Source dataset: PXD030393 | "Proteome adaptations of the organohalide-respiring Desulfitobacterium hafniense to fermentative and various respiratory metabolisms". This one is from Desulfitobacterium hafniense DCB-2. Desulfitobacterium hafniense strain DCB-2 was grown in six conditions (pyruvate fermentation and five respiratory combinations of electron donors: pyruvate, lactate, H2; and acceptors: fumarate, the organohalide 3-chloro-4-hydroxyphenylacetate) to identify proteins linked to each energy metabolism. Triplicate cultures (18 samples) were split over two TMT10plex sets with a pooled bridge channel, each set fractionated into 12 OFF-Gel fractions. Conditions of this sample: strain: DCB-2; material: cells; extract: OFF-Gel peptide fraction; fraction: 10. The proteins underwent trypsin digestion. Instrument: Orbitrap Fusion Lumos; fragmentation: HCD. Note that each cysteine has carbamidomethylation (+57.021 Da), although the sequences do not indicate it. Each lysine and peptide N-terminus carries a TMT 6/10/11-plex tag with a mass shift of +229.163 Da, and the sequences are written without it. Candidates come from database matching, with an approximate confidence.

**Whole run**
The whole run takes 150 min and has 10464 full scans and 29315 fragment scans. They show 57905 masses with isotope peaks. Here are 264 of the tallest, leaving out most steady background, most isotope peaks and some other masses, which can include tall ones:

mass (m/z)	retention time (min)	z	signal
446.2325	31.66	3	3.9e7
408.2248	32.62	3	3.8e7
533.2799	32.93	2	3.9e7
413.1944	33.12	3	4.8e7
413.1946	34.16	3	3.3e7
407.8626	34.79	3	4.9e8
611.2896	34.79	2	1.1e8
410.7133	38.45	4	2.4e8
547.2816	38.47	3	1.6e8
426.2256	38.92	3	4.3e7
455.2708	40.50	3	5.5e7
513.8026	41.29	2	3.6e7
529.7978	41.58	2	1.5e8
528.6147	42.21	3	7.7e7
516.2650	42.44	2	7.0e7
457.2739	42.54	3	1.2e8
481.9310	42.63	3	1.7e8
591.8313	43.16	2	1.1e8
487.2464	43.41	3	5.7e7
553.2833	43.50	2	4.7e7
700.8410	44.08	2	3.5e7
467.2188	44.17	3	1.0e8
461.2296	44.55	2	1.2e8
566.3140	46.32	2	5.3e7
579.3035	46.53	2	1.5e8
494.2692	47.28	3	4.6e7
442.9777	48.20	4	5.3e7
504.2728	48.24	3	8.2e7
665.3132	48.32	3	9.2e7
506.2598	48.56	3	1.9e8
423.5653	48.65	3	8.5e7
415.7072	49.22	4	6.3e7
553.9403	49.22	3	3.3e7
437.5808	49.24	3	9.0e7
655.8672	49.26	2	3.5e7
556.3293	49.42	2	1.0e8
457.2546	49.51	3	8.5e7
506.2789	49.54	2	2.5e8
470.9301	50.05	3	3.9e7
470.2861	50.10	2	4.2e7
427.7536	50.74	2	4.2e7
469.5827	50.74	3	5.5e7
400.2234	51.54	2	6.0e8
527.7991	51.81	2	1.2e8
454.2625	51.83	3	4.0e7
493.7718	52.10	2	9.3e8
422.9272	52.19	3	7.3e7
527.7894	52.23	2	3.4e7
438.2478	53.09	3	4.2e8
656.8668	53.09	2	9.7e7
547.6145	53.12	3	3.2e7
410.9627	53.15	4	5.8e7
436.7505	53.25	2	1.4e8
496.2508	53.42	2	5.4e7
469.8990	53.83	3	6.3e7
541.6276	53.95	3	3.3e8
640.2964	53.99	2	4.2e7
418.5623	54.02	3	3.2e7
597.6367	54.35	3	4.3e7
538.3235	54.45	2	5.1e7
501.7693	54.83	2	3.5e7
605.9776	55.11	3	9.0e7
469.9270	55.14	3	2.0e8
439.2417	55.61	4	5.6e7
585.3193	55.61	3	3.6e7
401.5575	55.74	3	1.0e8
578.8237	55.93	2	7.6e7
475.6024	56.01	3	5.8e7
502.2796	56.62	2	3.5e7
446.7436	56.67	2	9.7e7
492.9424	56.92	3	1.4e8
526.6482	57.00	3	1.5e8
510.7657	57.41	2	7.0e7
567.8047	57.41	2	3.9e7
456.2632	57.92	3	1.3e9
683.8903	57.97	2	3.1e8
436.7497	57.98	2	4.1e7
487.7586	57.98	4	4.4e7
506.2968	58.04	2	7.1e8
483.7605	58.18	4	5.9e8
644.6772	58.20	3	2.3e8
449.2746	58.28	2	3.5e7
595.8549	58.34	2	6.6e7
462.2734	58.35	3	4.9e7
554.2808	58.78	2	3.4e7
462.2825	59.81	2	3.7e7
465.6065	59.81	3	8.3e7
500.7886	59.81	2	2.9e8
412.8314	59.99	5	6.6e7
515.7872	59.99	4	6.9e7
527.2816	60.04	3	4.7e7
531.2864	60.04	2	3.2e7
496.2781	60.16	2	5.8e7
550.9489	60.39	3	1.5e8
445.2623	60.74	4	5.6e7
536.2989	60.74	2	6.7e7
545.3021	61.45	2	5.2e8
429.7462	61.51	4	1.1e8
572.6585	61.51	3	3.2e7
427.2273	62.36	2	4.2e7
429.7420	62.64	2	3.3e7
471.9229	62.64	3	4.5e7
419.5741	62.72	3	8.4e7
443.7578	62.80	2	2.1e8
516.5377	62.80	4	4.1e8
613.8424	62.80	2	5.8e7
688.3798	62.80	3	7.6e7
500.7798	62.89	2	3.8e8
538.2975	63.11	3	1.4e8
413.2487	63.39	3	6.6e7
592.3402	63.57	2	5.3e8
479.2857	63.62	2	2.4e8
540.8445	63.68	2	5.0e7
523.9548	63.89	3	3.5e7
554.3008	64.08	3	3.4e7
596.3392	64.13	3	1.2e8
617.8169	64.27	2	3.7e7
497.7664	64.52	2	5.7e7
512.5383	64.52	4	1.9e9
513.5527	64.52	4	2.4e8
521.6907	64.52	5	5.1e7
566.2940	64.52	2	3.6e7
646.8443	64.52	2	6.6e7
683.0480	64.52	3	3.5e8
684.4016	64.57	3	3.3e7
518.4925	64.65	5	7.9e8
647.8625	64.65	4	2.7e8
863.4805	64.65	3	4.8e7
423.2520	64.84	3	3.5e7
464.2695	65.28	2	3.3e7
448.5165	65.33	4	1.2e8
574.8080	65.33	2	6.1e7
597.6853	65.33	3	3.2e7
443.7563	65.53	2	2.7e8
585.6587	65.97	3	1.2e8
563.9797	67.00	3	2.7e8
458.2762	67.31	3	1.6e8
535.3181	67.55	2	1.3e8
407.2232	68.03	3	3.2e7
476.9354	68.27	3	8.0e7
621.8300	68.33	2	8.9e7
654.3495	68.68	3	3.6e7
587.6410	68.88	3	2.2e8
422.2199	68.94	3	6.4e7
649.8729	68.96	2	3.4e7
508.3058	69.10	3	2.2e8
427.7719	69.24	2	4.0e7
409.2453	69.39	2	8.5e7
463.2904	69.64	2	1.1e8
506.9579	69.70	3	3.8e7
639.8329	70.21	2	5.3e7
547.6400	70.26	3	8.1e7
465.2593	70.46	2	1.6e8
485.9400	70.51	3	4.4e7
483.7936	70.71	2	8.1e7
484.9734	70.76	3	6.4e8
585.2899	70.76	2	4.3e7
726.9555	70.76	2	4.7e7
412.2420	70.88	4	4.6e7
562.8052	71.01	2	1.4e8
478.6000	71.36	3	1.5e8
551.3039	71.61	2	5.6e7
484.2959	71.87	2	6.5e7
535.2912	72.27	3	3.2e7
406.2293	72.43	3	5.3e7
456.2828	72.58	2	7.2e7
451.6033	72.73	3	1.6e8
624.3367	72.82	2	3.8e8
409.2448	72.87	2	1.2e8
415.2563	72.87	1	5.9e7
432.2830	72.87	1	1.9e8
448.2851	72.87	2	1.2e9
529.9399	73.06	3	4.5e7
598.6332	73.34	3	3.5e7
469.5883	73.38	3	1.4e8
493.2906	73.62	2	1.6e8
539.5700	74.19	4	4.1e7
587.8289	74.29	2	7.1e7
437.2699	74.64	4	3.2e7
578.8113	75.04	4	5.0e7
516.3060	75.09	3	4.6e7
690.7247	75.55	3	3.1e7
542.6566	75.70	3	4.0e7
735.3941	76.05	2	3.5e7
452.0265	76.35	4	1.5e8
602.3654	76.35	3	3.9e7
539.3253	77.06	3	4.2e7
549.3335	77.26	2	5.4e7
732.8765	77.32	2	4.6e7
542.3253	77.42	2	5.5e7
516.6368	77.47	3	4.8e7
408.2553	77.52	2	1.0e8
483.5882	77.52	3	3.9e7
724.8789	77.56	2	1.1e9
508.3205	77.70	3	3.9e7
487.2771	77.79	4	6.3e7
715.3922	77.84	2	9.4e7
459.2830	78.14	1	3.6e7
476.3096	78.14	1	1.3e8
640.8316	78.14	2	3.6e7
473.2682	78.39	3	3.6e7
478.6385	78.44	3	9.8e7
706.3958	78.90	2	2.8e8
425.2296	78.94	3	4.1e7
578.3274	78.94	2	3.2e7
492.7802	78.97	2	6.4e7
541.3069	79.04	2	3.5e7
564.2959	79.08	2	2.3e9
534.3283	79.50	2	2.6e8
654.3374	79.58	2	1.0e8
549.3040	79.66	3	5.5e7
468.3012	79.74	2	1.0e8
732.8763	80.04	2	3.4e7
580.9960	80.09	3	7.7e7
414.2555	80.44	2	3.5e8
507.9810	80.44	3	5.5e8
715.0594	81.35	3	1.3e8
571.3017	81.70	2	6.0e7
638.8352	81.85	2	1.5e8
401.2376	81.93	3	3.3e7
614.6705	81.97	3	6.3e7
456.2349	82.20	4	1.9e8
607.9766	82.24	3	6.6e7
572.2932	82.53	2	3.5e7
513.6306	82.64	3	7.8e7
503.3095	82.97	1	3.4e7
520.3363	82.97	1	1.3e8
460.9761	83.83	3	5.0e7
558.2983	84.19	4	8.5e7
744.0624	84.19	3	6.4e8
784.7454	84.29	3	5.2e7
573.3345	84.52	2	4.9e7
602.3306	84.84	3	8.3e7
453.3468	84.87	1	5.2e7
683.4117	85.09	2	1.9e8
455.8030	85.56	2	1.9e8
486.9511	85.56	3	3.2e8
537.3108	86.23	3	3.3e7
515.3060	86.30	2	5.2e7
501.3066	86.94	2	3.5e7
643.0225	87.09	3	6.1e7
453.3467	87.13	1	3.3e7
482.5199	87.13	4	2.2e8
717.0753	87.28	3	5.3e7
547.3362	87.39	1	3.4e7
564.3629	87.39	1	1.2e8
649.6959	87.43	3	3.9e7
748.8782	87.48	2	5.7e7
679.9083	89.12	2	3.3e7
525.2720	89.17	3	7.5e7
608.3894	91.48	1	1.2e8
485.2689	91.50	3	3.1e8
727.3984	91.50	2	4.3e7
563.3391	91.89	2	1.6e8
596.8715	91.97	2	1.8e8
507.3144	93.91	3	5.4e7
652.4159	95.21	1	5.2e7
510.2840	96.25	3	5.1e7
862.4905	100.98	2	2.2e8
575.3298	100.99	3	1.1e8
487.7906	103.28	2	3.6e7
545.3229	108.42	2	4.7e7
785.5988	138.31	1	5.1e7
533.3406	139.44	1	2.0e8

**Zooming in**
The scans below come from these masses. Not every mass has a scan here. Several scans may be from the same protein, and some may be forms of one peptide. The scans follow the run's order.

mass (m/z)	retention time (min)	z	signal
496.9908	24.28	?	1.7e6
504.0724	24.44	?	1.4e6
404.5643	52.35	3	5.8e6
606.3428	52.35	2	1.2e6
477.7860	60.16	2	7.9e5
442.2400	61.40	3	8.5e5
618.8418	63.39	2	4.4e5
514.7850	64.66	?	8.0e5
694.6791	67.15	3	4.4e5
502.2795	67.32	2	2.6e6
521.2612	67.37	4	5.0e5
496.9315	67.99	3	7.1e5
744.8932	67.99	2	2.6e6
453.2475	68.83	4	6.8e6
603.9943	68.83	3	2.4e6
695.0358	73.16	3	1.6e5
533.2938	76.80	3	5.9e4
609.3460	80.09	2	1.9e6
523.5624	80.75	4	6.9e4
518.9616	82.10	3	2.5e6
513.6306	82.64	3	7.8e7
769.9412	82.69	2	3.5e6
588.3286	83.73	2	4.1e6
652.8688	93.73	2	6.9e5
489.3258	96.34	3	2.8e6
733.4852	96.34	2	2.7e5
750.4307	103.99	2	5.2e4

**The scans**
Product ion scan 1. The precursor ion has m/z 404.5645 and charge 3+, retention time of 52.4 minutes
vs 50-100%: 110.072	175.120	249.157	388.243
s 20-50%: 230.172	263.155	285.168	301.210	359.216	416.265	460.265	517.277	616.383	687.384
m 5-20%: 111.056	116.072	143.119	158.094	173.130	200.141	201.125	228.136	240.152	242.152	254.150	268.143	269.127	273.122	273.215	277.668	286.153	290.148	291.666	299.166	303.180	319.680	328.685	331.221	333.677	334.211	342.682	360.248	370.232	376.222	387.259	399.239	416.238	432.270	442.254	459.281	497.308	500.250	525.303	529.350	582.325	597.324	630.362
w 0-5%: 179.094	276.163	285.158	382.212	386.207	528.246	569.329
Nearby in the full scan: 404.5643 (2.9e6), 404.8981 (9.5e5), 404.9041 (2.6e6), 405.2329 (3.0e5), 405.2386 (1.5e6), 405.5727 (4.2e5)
Suggested sequence: ASHGINLDR (confidence 0.99)
From: Large ribosomal subunit protein bL9 (rplI, B8G0I9)
Annotated peaks:
- imm. H, 110.07
- y1-NH3, 158.09
- y1, 175.12
- internal IN-CO, 200.14
- internal IN, 228.14
- whole tag, 230.17
- b3-H2O 2+, 254.15
- b3 2+, 263.16
- y2-NH3, 273.12
- a1, 273.22
- internal GIN, 285.16
- y2, 290.15
- b4 2+, 291.67
- b1, 301.21
- a2, 360.25
- b2-H2O, 370.23
- y3-NH3, 386.21
- b2, 388.24
- a3, 497.31
- y4-NH3, 500.25
- y4, 517.28
- b3, 525.30
- b4, 582.33
- y5, 630.36
- y6, 687.38

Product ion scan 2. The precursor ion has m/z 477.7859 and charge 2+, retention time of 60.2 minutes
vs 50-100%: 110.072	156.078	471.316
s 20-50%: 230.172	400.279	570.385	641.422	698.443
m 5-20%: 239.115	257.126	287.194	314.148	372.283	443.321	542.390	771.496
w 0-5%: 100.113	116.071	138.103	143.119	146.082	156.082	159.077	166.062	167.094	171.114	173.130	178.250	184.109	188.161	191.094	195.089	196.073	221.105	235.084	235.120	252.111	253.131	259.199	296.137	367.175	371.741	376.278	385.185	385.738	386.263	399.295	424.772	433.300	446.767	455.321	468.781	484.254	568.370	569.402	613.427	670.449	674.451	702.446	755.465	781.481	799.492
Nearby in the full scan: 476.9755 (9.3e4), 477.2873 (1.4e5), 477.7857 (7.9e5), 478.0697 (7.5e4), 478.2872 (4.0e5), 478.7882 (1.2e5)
Suggested sequence: GIAVAGTH (confidence 0.99)
From: UDP-N-acetylmuramate--L-alanine ligase (murC, Q24ZG1)
Annotated peaks:
- imm. H, 110.07
- internal AV-CO, 143.12
- y1, 156.08
- internal GT, 159.08
- internal AV, 171.11
- whole tag, 230.17
- y2-H2O, 239.12
- y2, 257.13
- a1, 259.20
- b1, 287.19
- y3-H2O, 296.14
- y3, 314.15
- y4-H2O, 367.18
- a2, 372.28
- y4, 385.19
- b2, 400.28
- a3, 443.32
- parent-H2O 2+, 468.78
- b3, 471.32
- y5, 484.25
- a4, 542.39
- b4, 570.39
- a5, 613.43
- b5, 641.42
- a6, 670.45
- b6, 698.44
- a7, 771.50
- b7-H2O, 781.48
- b7, 799.49

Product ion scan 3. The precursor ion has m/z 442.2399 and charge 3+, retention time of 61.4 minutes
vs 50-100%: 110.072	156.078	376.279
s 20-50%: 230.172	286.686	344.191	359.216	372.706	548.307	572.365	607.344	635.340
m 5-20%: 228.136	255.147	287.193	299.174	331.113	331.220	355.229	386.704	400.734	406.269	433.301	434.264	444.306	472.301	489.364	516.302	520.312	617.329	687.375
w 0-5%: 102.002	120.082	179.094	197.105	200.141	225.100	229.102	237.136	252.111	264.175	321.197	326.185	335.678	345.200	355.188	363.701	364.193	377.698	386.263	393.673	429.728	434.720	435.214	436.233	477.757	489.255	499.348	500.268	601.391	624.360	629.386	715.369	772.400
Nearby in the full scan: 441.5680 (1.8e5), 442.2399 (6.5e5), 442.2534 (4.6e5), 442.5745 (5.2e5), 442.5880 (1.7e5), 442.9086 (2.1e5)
Suggested sequence: GFNSHNLAVH (confidence 0.99)
From: phospholipase D (Dhaf_2987, B8FYT7)
Annotated peaks:
- imm. H, 110.07
- imm. F, 120.08
- y1, 156.08
- internal SH-CO, 197.11
- internal NL-CO, 200.14
- internal SH, 225.10
- internal NL, 228.14
- whole tag, 230.17
- y2-H2O, 237.14
- internal HN, 252.11
- y2, 255.15
- b1, 287.19
- internal NLA, 299.17
- y3, 326.19
- b5-H2O 2+, 377.70
- b5 2+, 386.70
- a2, 406.27
- b2, 434.26
- b6-H2O 2+, 434.72
- b6-NH3 2+, 435.21
- parent-H2O 3+, 436.23
- b7 2+, 500.27
- a3, 520.31
- b3, 548.31
- a4, 607.34
- b4-H2O, 617.33
- b4, 635.34
- b5, 772.40

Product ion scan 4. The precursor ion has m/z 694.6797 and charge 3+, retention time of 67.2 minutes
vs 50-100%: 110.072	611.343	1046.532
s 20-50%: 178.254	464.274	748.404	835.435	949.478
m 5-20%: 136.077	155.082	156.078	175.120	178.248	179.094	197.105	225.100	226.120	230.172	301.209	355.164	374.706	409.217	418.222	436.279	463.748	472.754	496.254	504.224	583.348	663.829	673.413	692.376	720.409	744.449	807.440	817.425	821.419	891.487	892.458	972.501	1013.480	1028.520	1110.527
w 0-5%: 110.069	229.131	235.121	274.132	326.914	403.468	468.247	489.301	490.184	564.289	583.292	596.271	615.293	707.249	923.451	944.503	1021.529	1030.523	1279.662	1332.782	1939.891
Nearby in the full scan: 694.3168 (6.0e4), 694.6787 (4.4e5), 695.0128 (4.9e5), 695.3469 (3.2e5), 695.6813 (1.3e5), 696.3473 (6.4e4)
Suggested sequence: AYFHSHPGAELM[+15.9949]SYAR (confidence 0.99)
From: Peptidase U32 (Dhaf_0229, B8G0M8)
Annotated peaks:
- imm. H, 110.07
- imm. Y, 136.08
- internal PG, 155.08
- y1, 175.12
- internal HS-CO, 197.11
- internal HS, 225.10
- internal PGA, 226.12
- y2-NH3, 229.13
- whole tag, 230.17
- internal HP, 235.12
- b1, 301.21
- internal PGAE, 355.16
- b4 2+, 374.71
- b5 2+, 418.22
- a2, 436.28
- b2, 464.27
- internal PGAEL, 468.25
- y4, 496.25
- a3, 583.35
- b3, 611.34
- y11-H2O 2+, 615.29
- b10 2+, 663.83
- y6-CH4SO, 692.38
- a4, 720.41
- b4, 748.40
- a5, 807.44
- b5-H2O, 817.43
- y7-CH4SO, 821.42
- b5, 835.44
- y8-CH4SO, 892.46
- a6, 944.50
- y9-CH4SO, 949.48
- b6, 972.50
- y9, 1013.48
- y10-CH4SO, 1046.53
- y10, 1110.53

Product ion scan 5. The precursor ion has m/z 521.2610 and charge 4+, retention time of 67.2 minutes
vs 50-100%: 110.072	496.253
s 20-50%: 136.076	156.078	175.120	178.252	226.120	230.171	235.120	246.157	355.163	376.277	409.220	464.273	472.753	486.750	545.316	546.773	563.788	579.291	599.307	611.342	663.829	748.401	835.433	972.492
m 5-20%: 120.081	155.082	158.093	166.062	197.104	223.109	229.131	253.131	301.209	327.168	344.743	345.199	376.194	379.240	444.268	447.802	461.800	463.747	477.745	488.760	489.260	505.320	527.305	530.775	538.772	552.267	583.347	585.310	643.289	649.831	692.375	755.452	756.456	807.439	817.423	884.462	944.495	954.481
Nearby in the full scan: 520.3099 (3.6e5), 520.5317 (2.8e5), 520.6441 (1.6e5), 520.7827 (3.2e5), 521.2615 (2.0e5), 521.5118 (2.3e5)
Same neutral mass as scan 4, at another charge and at about the same time. Recurring here: scan 4's b2, b3, b4, b5, b6, b10 2+, y1 and y4.
Suggested sequence: AYFHSHPGAELM[+15.9949]SYAR (confidence 0.99)
From: Peptidase U32 (Dhaf_0229, B8G0M8)
Annotated peaks:
- imm. H, 110.07
- imm. F, 120.08
- imm. Y, 136.08
- internal PG, 155.08
- y1-NH3, 158.09
- y1, 175.12
- internal PGA, 226.12
- y2-NH3, 229.13
- whole tag, 230.17
- internal HP, 235.12
- y2, 246.16
- b1, 301.21
- internal PGAE, 355.16
- b8 3+, 376.19
- y3, 409.22
- b2, 464.27
- b6-H2O 2+, 477.75
- b6 2+, 486.75
- y4, 496.25
- b8 2+, 563.79
- y5-CH4SO, 579.29
- a3, 583.35
- b9 2+, 599.31
- b3, 611.34
- y5, 643.29
- b10 2+, 663.83
- y6-CH4SO, 692.38
- b4, 748.40
- a5, 807.44
- b5-H2O, 817.42
- b5, 835.43
- a6, 944.50
- b6-H2O, 954.48
- b6, 972.49

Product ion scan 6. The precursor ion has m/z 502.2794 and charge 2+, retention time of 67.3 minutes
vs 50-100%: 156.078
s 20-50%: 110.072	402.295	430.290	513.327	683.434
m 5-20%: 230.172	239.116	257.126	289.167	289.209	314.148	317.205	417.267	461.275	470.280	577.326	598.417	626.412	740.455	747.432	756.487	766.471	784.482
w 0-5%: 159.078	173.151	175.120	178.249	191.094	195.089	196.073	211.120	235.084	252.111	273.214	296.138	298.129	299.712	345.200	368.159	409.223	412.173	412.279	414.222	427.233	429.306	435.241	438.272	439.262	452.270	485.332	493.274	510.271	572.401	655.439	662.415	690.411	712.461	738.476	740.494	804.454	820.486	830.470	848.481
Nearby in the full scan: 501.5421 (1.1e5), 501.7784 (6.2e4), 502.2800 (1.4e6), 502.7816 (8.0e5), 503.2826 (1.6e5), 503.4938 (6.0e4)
Suggested sequence: SIM[+15.9949]LGTH (confidence 0.99)
From: Glutamyl-tRNA(Gln) amidotransferase subunit A (gatA, B8FXM3)
Annotated peaks:
- imm. H, 110.07
- y1, 156.08
- internal GT, 159.08
- whole tag, 230.17
- y2-H2O, 239.12
- y2, 257.13
- a1, 289.21
- y3-H2O, 296.14
- y3, 314.15
- b1, 317.21
- a2, 402.30
- y4-H2O, 409.22
- b2-H2O, 412.28
- y4, 427.23
- b2, 430.29
- parent-CH4SO 2+, 470.28
- parent-H2O 2+, 493.27
- y5-CH4SO, 510.27
- b3-CH4SO, 513.33
- b3, 577.33
- b4-CH4SO, 626.41
- a4, 662.42
- b5-CH4SO, 683.43
- b4, 690.41
- b5, 747.43
- b6-CH4SO, 784.48
- a6, 820.49
- b6-H2O, 830.47
- b6, 848.48

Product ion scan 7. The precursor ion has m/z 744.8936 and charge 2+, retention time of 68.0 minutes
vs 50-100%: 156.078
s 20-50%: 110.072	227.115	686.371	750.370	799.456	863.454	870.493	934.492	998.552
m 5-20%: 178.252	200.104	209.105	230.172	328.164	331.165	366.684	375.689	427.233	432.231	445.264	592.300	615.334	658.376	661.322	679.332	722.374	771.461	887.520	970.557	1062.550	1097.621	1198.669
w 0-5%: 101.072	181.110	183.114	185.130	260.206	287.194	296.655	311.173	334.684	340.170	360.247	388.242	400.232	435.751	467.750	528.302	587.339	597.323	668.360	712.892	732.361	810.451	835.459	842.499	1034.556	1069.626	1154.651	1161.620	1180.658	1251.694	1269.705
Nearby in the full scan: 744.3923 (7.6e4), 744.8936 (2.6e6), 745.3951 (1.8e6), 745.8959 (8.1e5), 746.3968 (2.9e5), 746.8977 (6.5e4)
Suggested sequence: GTGM[+15.9949]SALAQVTAH (confidence 0.99)
From: UDP-N-acetylmuramate--L-alanine ligase (murC, Q24ZG1)
Annotated peaks:
- imm. Q, 101.07
- imm. H, 110.07
- y1, 156.08
- internal AL, 185.13
- internal AQ, 200.10
- y2-H2O, 209.11
- y2, 227.12
- whole tag, 230.17
- b1, 287.19
- y3, 328.16
- a2, 360.25
- b2, 388.24
- y4, 427.23
- b3, 445.26
- b4-CH4SO, 528.30
- b4, 592.30
- b5-CH4SO, 615.33
- b5-H2O, 661.32
- b5, 679.33
- b6-CH4SO, 686.37
- parent-CH4SO 2+, 712.89
- a6, 722.37
- b6-H2O, 732.36
- b6, 750.37
- b7-CH4SO, 799.46
- y8, 810.45
- a7, 835.46
- b7, 863.45
- b8-CH4SO, 870.49
- b8, 934.49
- b9-CH4SO, 998.55
- a9, 1034.56
- b9, 1062.55
- b10-CH4SO, 1097.62
- b10, 1161.62
- b11-CH4SO, 1198.67
- b12-CH4SO, 1269.71

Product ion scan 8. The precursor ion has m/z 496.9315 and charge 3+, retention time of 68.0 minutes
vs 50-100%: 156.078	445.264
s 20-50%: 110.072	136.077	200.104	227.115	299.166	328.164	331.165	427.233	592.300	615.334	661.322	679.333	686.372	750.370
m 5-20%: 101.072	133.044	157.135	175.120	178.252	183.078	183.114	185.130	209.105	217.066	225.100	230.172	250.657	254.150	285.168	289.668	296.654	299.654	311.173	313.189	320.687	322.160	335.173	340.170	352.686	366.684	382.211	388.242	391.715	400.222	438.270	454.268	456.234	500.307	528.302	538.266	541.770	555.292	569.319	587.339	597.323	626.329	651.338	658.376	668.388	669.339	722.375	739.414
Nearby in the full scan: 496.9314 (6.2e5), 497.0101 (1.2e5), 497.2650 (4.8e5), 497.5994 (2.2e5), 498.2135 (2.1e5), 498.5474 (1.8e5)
Same neutral mass as scan 7, in a different charge state and at about the same time. Recurring here: that scan's b3, b4, b5, b6, y1, y2, y3 and y4.
Suggested sequence: GTGM[+15.9949]SALAQVTAH (confidence 0.99)
From: UDP-N-acetylmuramate--L-alanine ligase (murC, Q24ZG1)
Annotated peaks:
- imm. Q, 101.07
- imm. H, 110.07
- y1, 156.08
- internal AL-CO, 157.14
- internal AL, 185.13
- internal AQ, 200.10
- y2-H2O, 209.11
- y2, 227.12
- whole tag, 230.17
- internal LAQ, 313.19
- y3, 328.16
- b2, 388.24
- internal AQVT, 400.22
- y4, 427.23
- b3, 445.26
- b4-CH4SO, 528.30
- y5-NH3, 538.27
- y5, 555.29
- b4, 592.30
- b5-CH4SO, 615.33
- y6, 626.33
- a5, 651.34
- b5-H2O, 661.32
- b5, 679.33
- b6-CH4SO, 686.37
- a6, 722.38
- y7, 739.41
- b6, 750.37

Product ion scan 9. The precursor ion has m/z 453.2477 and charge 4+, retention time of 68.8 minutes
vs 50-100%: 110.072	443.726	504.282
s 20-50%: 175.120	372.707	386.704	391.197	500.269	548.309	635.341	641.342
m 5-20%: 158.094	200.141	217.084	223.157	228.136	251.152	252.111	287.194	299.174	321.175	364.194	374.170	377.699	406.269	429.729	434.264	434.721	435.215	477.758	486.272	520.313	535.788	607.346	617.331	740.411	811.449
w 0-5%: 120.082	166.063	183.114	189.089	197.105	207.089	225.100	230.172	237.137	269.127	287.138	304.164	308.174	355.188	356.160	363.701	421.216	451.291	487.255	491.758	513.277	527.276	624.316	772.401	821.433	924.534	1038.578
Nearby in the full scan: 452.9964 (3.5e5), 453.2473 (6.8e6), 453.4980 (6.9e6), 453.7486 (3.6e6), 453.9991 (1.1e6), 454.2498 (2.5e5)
Relative to scan 3, the neutral mass is about 485.26 Da heavier. The peaks in common include that scan's b1, b2, b3, b4, b5, b5 2+ and b7 2+. Moved by the same mass: that scan's y1 to 641.34 (y5 here), y2 to 740.41 (y6 here), y3 to 811.45 (y7 here).
Suggested sequence: GFNSHNLAVHLSER (confidence 0.99)
From: phospholipase D (Dhaf_2987, B8FYT7)
Annotated peaks:
- imm. H, 110.07
- imm. F, 120.08
- y1-NH3, 158.09
- y1, 175.12
- internal SE-CO, 189.09
- internal SH-CO, 197.11
- internal NL-CO, 200.14
- internal SH-H2O, 207.09
- internal SE, 217.08
- internal HL-CO, 223.16
- internal SH, 225.10
- internal NL, 228.14
- whole tag, 230.17
- internal VH, 237.14
- internal HL, 251.15
- internal HN, 252.11
- y2-NH3, 287.14
- b1, 287.19
- internal NLA, 299.17
- y2, 304.16
- internal AVH, 308.17
- y5 2+, 321.18
- y3-NH3, 374.17
- b5-H2O 2+, 377.70
- b5 2+, 386.70
- y3, 391.20
- a2, 406.27
- b2, 434.26
- b6-H2O 2+, 434.72
- b6-NH3 2+, 435.22
- b6 2+, 443.73
- y4-H2O, 486.27
- y4-NH3, 487.26
- b7-NH3 2+, 491.76
- b7 2+, 500.27
- y4, 504.28
- a3, 520.31
- b8-NH3 2+, 527.28
- b8 2+, 535.79
- b3, 548.31
- a4, 607.35
- b4-H2O, 617.33
- y5-NH3, 624.32
- b4, 635.34
- y5, 641.34
- y6, 740.41
- b5, 772.40
- y7, 811.45
- y8, 924.53
- y9, 1038.58

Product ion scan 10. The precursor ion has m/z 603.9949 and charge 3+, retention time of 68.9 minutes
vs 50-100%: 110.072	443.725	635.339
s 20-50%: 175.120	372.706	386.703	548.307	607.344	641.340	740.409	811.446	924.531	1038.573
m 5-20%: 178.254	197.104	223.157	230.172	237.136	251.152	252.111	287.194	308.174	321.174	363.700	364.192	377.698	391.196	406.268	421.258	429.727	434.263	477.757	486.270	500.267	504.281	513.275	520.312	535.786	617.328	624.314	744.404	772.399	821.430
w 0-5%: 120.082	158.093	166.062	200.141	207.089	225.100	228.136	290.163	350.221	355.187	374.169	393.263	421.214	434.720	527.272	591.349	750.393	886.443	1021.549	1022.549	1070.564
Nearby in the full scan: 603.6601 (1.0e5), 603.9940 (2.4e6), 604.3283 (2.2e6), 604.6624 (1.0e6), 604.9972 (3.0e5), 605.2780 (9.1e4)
The same neutral mass as scan 9, in a different charge state and at about the same time. Recurring here: scan 9's y3, y4, y5, y5 2+, y6, y7, y8 and y9.
Suggested sequence: GFNSHNLAVHLSER (confidence 0.99)
From: phospholipase D (Dhaf_2987, B8FYT7)
Annotated peaks:
- imm. H, 110.07
- imm. F, 120.08
- y1-NH3, 158.09
- y1, 175.12
- internal SH-CO, 197.10
- internal NL-CO, 200.14
- internal SH-H2O, 207.09
- internal HL-CO, 223.16
- internal SH, 225.10
- internal NL, 228.14
- whole tag, 230.17
- internal VH, 237.14
- internal HL, 251.15
- internal HN, 252.11
- b1, 287.19
- internal AVH, 308.17
- y5 2+, 321.17
- internal VHL, 350.22
- y3-NH3, 374.17
- b5-H2O 2+, 377.70
- b5 2+, 386.70
- y3, 391.20
- a2, 406.27
- internal LAVH, 421.26
- b2, 434.26
- b6-H2O 2+, 434.72
- b6 2+, 443.73
- y4-H2O, 486.27
- b7 2+, 500.27
- y4, 504.28
- a3, 520.31
- b8-NH3 2+, 527.27
- b8 2+, 535.79
- b3, 548.31
- a4, 607.34
- b4-H2O, 617.33
- y5-NH3, 624.31
- b4, 635.34
- y5, 641.34
- y6, 740.41
- a5, 744.40
- b5, 772.40
- y7, 811.45
- b6, 886.44
- y8, 924.53
- y9-NH3, 1021.55
- y9-NH3 iso1, 1022.55
- y9, 1038.57
- b8, 1070.56

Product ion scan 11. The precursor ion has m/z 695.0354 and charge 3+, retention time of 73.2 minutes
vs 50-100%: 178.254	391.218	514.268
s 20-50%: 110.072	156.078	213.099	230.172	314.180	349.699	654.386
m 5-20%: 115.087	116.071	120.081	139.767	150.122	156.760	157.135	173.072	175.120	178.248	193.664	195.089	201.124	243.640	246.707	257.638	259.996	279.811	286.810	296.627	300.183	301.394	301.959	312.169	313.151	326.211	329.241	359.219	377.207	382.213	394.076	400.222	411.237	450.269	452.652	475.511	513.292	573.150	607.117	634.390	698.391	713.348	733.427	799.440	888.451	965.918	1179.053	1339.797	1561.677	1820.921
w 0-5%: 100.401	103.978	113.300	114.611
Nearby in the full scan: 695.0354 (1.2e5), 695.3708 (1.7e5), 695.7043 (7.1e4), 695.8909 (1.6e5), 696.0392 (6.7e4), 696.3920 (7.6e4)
Suggested sequence: M[+15.9949]HLATLASGSSGNSIVVGH (confidence 0.98)
From: Beta-lactamase domain protein (Dhaf_4916, B8G0H4)
Annotated peaks:
- imm. H, 110.07
- y1, 156.08
- y2-H2O, 195.09
- internal SI, 201.12
- y2, 213.10
- whole tag, 230.17
- b2 2+, 257.64
- y3, 312.17
- b3 2+, 314.18
- b4 2+, 349.70
- b1, 377.21
- b5-H2O 2+, 391.22
- b5 2+, 400.22
- y4, 411.24
- b2-CH4SO, 450.27
- b2, 514.27
- b4-CH4SO, 634.39
- b4, 698.39
- b5, 799.44

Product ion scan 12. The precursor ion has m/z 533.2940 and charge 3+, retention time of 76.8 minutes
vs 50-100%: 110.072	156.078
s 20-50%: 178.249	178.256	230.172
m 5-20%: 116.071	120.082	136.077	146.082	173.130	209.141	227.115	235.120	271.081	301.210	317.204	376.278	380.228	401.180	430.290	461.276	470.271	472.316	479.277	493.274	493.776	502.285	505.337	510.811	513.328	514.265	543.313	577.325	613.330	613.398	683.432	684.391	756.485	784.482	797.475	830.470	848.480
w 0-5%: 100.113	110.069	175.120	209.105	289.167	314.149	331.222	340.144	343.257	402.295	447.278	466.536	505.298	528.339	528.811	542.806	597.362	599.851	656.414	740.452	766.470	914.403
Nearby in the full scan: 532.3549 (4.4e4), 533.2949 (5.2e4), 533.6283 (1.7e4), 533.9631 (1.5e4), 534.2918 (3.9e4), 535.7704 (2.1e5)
Compared with scan 6, the neutral mass is about 594.32 Da heavier. The peaks in common include that scan's b1, b2, b3, b6 and y1.
Suggested sequence: SIM[+15.9949]LGTHVLSSAH (confidence 0.99)
From: Glutamyl-tRNA(Gln) amidotransferase subunit A (gatA, B8FXM3)
Annotated peaks:
- imm. H, 110.07
- y1, 156.08
- y2-H2O, 209.11
- y2, 227.12
- whole tag, 230.17
- y3, 314.15
- b1, 317.20
- y4, 401.18
- a2, 402.30
- b2, 430.29
- b7 2+, 493.27
- b3-CH4SO, 513.33
- y5, 514.27
- b8 2+, 542.81
- b3, 577.33
- y6, 613.33
- b5-CH4SO, 683.43
- b6-CH4SO, 784.48
- b6-H2O, 830.47
- b6, 848.48

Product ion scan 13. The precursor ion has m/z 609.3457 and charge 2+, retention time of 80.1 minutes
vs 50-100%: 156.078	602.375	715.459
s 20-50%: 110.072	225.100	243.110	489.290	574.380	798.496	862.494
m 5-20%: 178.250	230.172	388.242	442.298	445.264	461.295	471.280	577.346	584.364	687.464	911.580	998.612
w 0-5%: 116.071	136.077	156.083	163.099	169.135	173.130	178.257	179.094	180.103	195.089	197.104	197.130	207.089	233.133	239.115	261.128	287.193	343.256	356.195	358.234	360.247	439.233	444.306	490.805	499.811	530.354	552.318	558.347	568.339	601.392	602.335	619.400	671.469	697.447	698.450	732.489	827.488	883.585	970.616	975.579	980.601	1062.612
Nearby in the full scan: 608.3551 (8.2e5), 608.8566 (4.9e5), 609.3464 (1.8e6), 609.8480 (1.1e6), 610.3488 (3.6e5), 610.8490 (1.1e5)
Suggested sequence: GTTILM[+15.9949]ISH (confidence 0.99)
From: ABC transporter related (Dhaf_3888, B8FSB6)
Annotated peaks:
- imm. H, 110.07
- y1, 156.08
- y2-H2O, 225.10
- whole tag, 230.17
- internal LM[+15.9949]-CO, 233.13
- y2, 243.11
- internal LM[+15.9949], 261.13
- b1, 287.19
- y3, 356.20
- a2, 360.25
- b2, 388.24
- y4-CH4SO, 439.23
- a3, 461.30
- b3-H2O, 471.28
- b3, 489.29
- y5-CH4SO, 552.32
- a4, 574.38
- parent-CH4SO 2+, 577.35
- b4-H2O, 584.36
- b4, 602.38
- a5, 687.46
- b5-H2O, 697.45
- b5, 715.46
- b6-CH4SO, 798.50
- b6, 862.49
- b7-CH4SO, 911.58
- b7, 975.58
- b8-CH4SO, 998.61
- b8, 1062.61

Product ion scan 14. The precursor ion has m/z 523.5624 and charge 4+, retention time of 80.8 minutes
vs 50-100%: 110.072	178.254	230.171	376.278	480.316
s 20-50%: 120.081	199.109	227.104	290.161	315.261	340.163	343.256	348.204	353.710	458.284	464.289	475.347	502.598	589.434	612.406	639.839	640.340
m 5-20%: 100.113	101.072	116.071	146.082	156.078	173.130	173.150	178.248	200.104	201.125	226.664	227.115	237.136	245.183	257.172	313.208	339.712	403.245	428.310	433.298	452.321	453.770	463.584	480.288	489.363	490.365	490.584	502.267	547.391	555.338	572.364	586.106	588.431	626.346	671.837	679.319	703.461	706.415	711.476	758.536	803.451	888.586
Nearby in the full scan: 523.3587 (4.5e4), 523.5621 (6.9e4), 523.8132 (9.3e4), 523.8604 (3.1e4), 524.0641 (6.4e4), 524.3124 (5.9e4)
Suggested sequence: LHPEVTAQFQVHVK (confidence 0.99)
From: Large ribosomal subunit protein bL9 (rplI, B8G0I9)
Annotated peaks:
- imm. Q, 101.07
- imm. H, 110.07
- imm. F, 120.08
- whole tag, 230.17
- a1, 315.26
- b1, 343.26
- b4 2+, 353.71
- y1, 376.28
- b5 2+, 403.25
- a2, 452.32
- b6 2+, 453.77
- y2, 475.35
- b2, 480.32
- y3, 612.41
- b4, 706.42
- y4, 711.48

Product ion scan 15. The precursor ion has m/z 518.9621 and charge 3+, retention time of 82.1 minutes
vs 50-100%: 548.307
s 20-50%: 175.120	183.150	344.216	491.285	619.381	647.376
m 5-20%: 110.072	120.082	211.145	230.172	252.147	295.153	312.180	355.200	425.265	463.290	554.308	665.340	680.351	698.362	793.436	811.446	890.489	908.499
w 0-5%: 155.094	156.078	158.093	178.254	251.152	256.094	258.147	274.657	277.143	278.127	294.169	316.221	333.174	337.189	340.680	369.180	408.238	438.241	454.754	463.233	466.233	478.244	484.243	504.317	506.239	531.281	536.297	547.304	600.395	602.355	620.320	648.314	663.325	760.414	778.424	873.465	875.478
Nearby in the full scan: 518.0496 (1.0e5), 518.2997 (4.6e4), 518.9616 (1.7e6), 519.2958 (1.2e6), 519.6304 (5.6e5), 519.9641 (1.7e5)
Suggested sequence: unassigned

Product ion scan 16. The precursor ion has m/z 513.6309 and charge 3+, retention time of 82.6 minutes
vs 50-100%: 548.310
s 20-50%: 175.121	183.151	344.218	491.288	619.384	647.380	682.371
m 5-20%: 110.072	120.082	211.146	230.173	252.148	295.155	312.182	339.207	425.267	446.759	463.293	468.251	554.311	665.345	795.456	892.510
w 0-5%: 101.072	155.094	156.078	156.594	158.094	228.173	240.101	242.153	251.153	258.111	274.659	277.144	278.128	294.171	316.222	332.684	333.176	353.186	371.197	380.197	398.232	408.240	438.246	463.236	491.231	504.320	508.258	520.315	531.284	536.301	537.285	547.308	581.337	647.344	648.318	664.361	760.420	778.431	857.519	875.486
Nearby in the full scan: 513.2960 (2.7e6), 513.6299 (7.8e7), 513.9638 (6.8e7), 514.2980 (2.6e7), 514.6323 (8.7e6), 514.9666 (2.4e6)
Suggested sequence: NFGVPLQEIHR (confidence 0.99)
From: ABC transporter related (Dhaf_3888, B8FSB6)
Annotated peaks:
- imm. Q, 101.07
- imm. H, 110.07
- imm. F, 120.08
- y2 2+, 156.59
- y1-NH3, 158.09
- y1, 175.12
- internal PL-CO, 183.15
- internal PL, 211.15
- whole tag, 230.17
- internal QE-H2O, 240.10
- internal LQ, 242.15
- internal IH, 251.15
- internal QE, 258.11
- y2-H2O, 294.17
- y2-NH3, 295.16
- y2, 312.18
- a1, 316.22
- y5-H2O 2+, 332.68
- y5-NH3 2+, 333.18
- internal PLQ, 339.21
- b1, 344.22
- internal LQE-H2O, 353.19
- internal LQE, 371.20
- internal EIH, 380.20
- y6 2+, 398.23
- y3-NH3, 408.24
- y3, 425.27
- y7-NH3 2+, 438.25
- y7 2+, 446.76
- a2, 463.29
- internal PLQE, 468.25
- b2, 491.29
- internal QEIH, 508.26
- a3, 520.32
- b3-NH3, 531.28
- y4-H2O, 536.30
- y4-NH3, 537.29
- b3, 548.31
- y4, 554.31
- internal PLQEI, 581.34
- a4, 619.38
- b4, 647.38
- y5-H2O, 664.36
- y5-NH3, 665.35
- y5, 682.37
- y6-NH3, 778.43
- y6, 795.46
- b6, 857.52
- y7-NH3, 875.49
- y7, 892.51

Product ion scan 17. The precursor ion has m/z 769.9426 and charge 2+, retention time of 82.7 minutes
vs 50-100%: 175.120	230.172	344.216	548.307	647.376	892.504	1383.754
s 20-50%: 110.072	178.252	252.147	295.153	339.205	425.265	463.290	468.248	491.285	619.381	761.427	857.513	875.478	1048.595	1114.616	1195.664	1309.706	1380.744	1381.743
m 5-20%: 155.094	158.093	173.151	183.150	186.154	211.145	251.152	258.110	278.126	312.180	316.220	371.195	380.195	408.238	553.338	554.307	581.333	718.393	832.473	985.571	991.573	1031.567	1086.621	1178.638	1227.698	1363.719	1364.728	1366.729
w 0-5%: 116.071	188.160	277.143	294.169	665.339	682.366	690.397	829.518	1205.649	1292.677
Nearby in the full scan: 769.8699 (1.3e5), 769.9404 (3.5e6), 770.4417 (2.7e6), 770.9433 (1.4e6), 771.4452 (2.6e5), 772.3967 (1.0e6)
Same neutral mass as scan 16, in a different charge state and at about the same time. The peaks in common include that scan's b4, b6, y1, y2, y3, y4, y5 and y7.
Suggested sequence: NFGVPLQEIHR (confidence 0.99)
From: ABC transporter related (Dhaf_3888, B8FSB6)
Annotated peaks:
- imm. H, 110.07
- y1-NH3, 158.09
- y1, 175.12
- internal PL-CO, 183.15
- internal PL, 211.15
- whole tag, 230.17
- internal IH, 251.15
- internal QE, 258.11
- y2-H2O, 294.17
- y2-NH3, 295.15
- y2, 312.18
- a1, 316.22
- internal PLQ, 339.21
- b1, 344.22
- internal LQE, 371.20
- internal EIH, 380.20
- y3-NH3, 408.24
- y3, 425.27
- a2, 463.29
- internal PLQE, 468.25
- b2, 491.29
- b3, 548.31
- y4, 554.31
- internal PLQEI, 581.33
- a4, 619.38
- b4, 647.38
- y5-NH3, 665.34
- y5, 682.37
- internal PLQEIH, 718.39
- parent-NH3 2+, 761.43
- a6, 829.52
- b6, 857.51
- y7-NH3, 875.48
- y7, 892.50
- b7, 985.57
- y8, 991.57
- y9-NH3, 1031.57
- y9, 1048.60
- a8, 1086.62
- b8, 1114.62
- y10-NH3, 1178.64
- y10, 1195.66
- b9, 1227.70

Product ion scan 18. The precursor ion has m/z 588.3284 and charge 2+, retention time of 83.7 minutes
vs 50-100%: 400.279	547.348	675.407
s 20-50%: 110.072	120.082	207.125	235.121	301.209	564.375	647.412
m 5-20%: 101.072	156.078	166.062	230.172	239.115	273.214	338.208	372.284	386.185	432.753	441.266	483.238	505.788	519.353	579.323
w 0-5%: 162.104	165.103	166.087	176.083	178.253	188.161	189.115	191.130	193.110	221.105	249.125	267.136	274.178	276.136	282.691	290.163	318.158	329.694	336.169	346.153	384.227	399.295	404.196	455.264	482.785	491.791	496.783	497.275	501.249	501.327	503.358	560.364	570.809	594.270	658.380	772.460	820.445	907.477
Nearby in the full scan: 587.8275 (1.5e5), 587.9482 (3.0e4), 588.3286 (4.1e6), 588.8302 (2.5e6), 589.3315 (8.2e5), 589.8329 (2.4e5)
Suggested sequence: AVFQPHTF (confidence 0.99)
From: UDP-N-acetylmuramate--L-alanine ligase (murC, Q24ZG1)
Annotated peaks:
- imm. Q, 101.07
- imm. H, 110.07
- imm. F, 120.08
- y1, 166.09
- internal PH-CO, 207.13
- internal HT-H2O, 221.11
- whole tag, 230.17
- internal PH, 235.12
- internal HT, 239.12
- y2-H2O, 249.13
- y2, 267.14
- a1, 273.21
- internal FQ, 276.14
- b1, 301.21
- internal PHT-H2O, 318.16
- internal PHT, 336.17
- a2, 372.28
- y3-H2O, 386.19
- b2, 400.28
- y3, 404.20
- b6 2+, 455.26
- y4-H2O, 483.24
- b7-H2O 2+, 496.78
- b7-NH3 2+, 497.28
- y4, 501.25
- b7 2+, 505.79
- a3, 519.35
- b3, 547.35
- parent-H2O 2+, 579.32
- a4, 647.41
- b4-NH3, 658.38
- b4, 675.41
- b5, 772.46

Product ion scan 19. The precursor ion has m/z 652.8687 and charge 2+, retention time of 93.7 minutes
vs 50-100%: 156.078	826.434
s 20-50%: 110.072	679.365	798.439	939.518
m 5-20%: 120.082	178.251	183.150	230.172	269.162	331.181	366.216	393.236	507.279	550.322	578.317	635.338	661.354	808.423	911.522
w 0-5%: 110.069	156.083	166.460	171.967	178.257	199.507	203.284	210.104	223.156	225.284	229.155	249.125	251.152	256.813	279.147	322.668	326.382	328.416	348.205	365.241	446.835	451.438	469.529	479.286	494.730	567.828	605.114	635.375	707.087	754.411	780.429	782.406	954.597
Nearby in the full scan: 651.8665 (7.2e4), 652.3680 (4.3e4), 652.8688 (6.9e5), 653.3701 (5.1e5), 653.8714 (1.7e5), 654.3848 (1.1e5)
Suggested sequence: YNATFIPLH (confidence 0.99)
From: Uroporphyrinogen decarboxylase (URO-D) domain-containing protein (Dhaf_3885, B8FSB3)
Annotated peaks:
- imm. H, 110.07
- imm. F, 120.08
- y1, 156.08
- whole tag, 230.17
- internal TF, 249.13
- y2-H2O, 251.15
- y2, 269.16
- y3-H2O, 348.21
- a1, 365.24
- y3, 366.22
- b1, 393.24
- a2, 479.29
- b2, 507.28
- a3, 550.32
- b3, 578.32
- b4-H2O, 661.35
- b4, 679.37
- a5, 798.44
- b5-H2O, 808.42
- b5, 826.43
- a6, 911.52
- b6, 939.52

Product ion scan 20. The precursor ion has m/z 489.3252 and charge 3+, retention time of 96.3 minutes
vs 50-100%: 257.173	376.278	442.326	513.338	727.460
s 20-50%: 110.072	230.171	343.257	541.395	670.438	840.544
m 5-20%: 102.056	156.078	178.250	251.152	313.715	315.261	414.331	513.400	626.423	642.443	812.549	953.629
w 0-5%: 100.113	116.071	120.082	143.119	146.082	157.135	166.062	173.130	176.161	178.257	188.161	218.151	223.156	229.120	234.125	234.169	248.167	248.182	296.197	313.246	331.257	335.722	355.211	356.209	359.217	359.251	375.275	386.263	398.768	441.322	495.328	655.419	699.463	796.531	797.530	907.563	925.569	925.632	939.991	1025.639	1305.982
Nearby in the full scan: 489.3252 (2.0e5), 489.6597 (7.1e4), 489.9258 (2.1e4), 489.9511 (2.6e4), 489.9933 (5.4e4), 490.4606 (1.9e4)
Suggested sequence: LVVEGLLHK (confidence 0.99)
From: Peptidase U32 (Dhaf_0229, B8G0M8)
Annotated peaks:
- imm. E, 102.06
- imm. H, 110.07
- internal LH-CO, 223.16
- internal VE, 229.12
- whole tag, 230.17
- internal LH, 251.15
- y2 2+, 257.17
- y3 2+, 313.72
- a1, 315.26
- b1, 343.26
- y1-NH3, 359.25
- y1, 376.28
- y5 2+, 398.77
- a2, 414.33
- b2, 442.33
- y2-H2O, 495.33
- y2, 513.34
- a3, 513.40
- b3, 541.40
- y3, 626.42
- a4, 642.44
- b4, 670.44
- a5, 699.46
- b5, 727.46
- y5, 796.53
- a6, 812.55
- b6, 840.54
- y6-H2O, 907.56
- y6, 925.57
- a7, 925.63
- b7, 953.63

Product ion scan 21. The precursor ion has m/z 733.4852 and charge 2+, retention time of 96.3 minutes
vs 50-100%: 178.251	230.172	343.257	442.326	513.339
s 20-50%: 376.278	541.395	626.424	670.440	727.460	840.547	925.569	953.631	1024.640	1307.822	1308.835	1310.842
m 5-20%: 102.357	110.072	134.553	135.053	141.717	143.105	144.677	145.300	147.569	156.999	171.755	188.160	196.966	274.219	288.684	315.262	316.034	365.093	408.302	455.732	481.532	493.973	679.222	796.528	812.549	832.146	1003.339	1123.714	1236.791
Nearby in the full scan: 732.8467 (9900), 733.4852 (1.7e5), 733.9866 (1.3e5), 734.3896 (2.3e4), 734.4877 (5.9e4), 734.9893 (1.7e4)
The same neutral mass as scan 20, at another charge and at about the same time. Shared peaks include scan 20's b5, b6, b7, y1, y2, y3, y5 and y6.
Suggested sequence: LVVEGLLHK (confidence 0.99)
From: Peptidase U32 (Dhaf_0229, B8G0M8)
Annotated peaks:
- imm. H, 110.07
- whole tag, 230.17
- a1, 315.26
- b1, 343.26
- y1, 376.28
- b2, 442.33
- y2, 513.34
- b3, 541.40
- y3, 626.42
- b4, 670.44
- b5, 727.46
- y5, 796.53
- a6, 812.55
- b6, 840.55
- y6, 925.57
- b7, 953.63
- y7, 1024.64
- y8, 1123.71

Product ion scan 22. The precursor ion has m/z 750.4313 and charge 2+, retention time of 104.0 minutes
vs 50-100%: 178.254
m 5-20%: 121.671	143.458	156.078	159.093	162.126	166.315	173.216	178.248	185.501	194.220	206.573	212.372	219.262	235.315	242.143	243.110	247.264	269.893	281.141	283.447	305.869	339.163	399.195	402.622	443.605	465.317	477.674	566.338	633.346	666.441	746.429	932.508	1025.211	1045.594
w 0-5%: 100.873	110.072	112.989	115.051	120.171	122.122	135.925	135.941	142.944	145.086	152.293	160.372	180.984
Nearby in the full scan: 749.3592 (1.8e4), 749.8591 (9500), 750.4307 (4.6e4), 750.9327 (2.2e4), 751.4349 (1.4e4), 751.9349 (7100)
Suggested sequence: STTNIWIIVSH (confidence 0.99)
From: phospholipase D (Dhaf_2987, B8FYT7)
Annotated peaks:
- imm. H, 110.07
- y1, 156.08
- imm. W, 159.09
- y2, 243.11
- b4, 633.35
- b5, 746.43
- b6, 932.51
- b7, 1045.59

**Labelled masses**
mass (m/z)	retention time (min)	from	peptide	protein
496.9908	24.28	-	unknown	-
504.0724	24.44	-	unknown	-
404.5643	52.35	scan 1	ASHGINLDR	rplI
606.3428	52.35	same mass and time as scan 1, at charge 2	ASHGINLDR	rplI
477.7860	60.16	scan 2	GIAVAGTH	murC
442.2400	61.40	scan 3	GFNSHNLAVH	phospholipase D (B8FYT7)
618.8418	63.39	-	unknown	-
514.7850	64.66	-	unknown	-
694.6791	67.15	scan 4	AYFHSHPGAELM[+15.9949]SYAR	Peptidase U32 (B8G0M8)
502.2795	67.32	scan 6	SIM[+15.9949]LGTH	gatA
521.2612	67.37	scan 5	AYFHSHPGAELM[+15.9949]SYAR	Peptidase U32 (B8G0M8)
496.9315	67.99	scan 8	GTGM[+15.9949]SALAQVTAH	murC
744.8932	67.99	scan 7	GTGM[+15.9949]SALAQVTAH	murC
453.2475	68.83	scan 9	GFNSHNLAVHLSER	phospholipase D (B8FYT7)
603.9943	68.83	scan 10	GFNSHNLAVHLSER	phospholipase D (B8FYT7)
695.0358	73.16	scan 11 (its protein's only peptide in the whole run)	M[+15.9949]HLATLASGSSGNSIVVGH	Beta-lactamase domain protein (B8G0H4) (rests on one peptide)
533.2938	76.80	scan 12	SIM[+15.9949]LGTHVLSSAH	gatA
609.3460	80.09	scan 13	GTTILM[+15.9949]ISH	ABC transporter related (B8FSB6)
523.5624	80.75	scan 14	LHPEVTAQFQVHVK	rplI
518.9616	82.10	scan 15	unknown	-
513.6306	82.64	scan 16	NFGVPLQEIHR	ABC transporter related (B8FSB6)
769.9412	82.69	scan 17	NFGVPLQEIHR	ABC transporter related (B8FSB6)
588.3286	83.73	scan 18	AVFQPHTF	murC
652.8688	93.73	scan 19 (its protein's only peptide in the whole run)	YNATFIPLH	Uroporphyrinogen decarboxylase (URO-D) domain-containing protein (B8FSB3) (rests on one peptide)
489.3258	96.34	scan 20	LVVEGLLHK	Peptidase U32 (B8G0M8)
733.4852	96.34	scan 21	LVVEGLLHK	Peptidase U32 (B8G0M8)
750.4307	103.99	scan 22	STTNIWIIVSH	phospholipase D (B8FYT7)

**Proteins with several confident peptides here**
- Scans 1 and 14: 2 peptides of Large ribosomal subunit protein bL9 (rplI, B8G0I9). These scans cover residues 104-112 and 133-146 of its 148 residues.
- Scans 2, 7, 8 and 18: 3 peptides of UDP-N-acetylmuramate--L-alanine ligase (murC, Q24ZG1). These scans cover residues 12-24, 105-112 and 349-356 of its 449 residues.
- Scans 3, 9, 10 and 22: 3 peptides of phospholipase D (Dhaf_2987, B8FYT7). These scans cover residues 150-163 and 217-227 of its 349 residues.
- Scans 4, 5, 20 and 21: 2 peptides of Peptidase U32 (Dhaf_0229, B8G0M8). These scans cover residues 309-324 and 512-520 of its 872 residues.
- Scans 6 and 12: 2 peptides of Glutamyl-tRNA(Gln) amidotransferase subunit A (gatA, B8FXM3). These scans cover residues 360-372 of its 491 residues.
- Scans 13, 16 and 17: 2 peptides of ABC transporter related (Dhaf_3888, B8FSB6). These scans cover residues 113-123 and 502-510 of its 593 residues.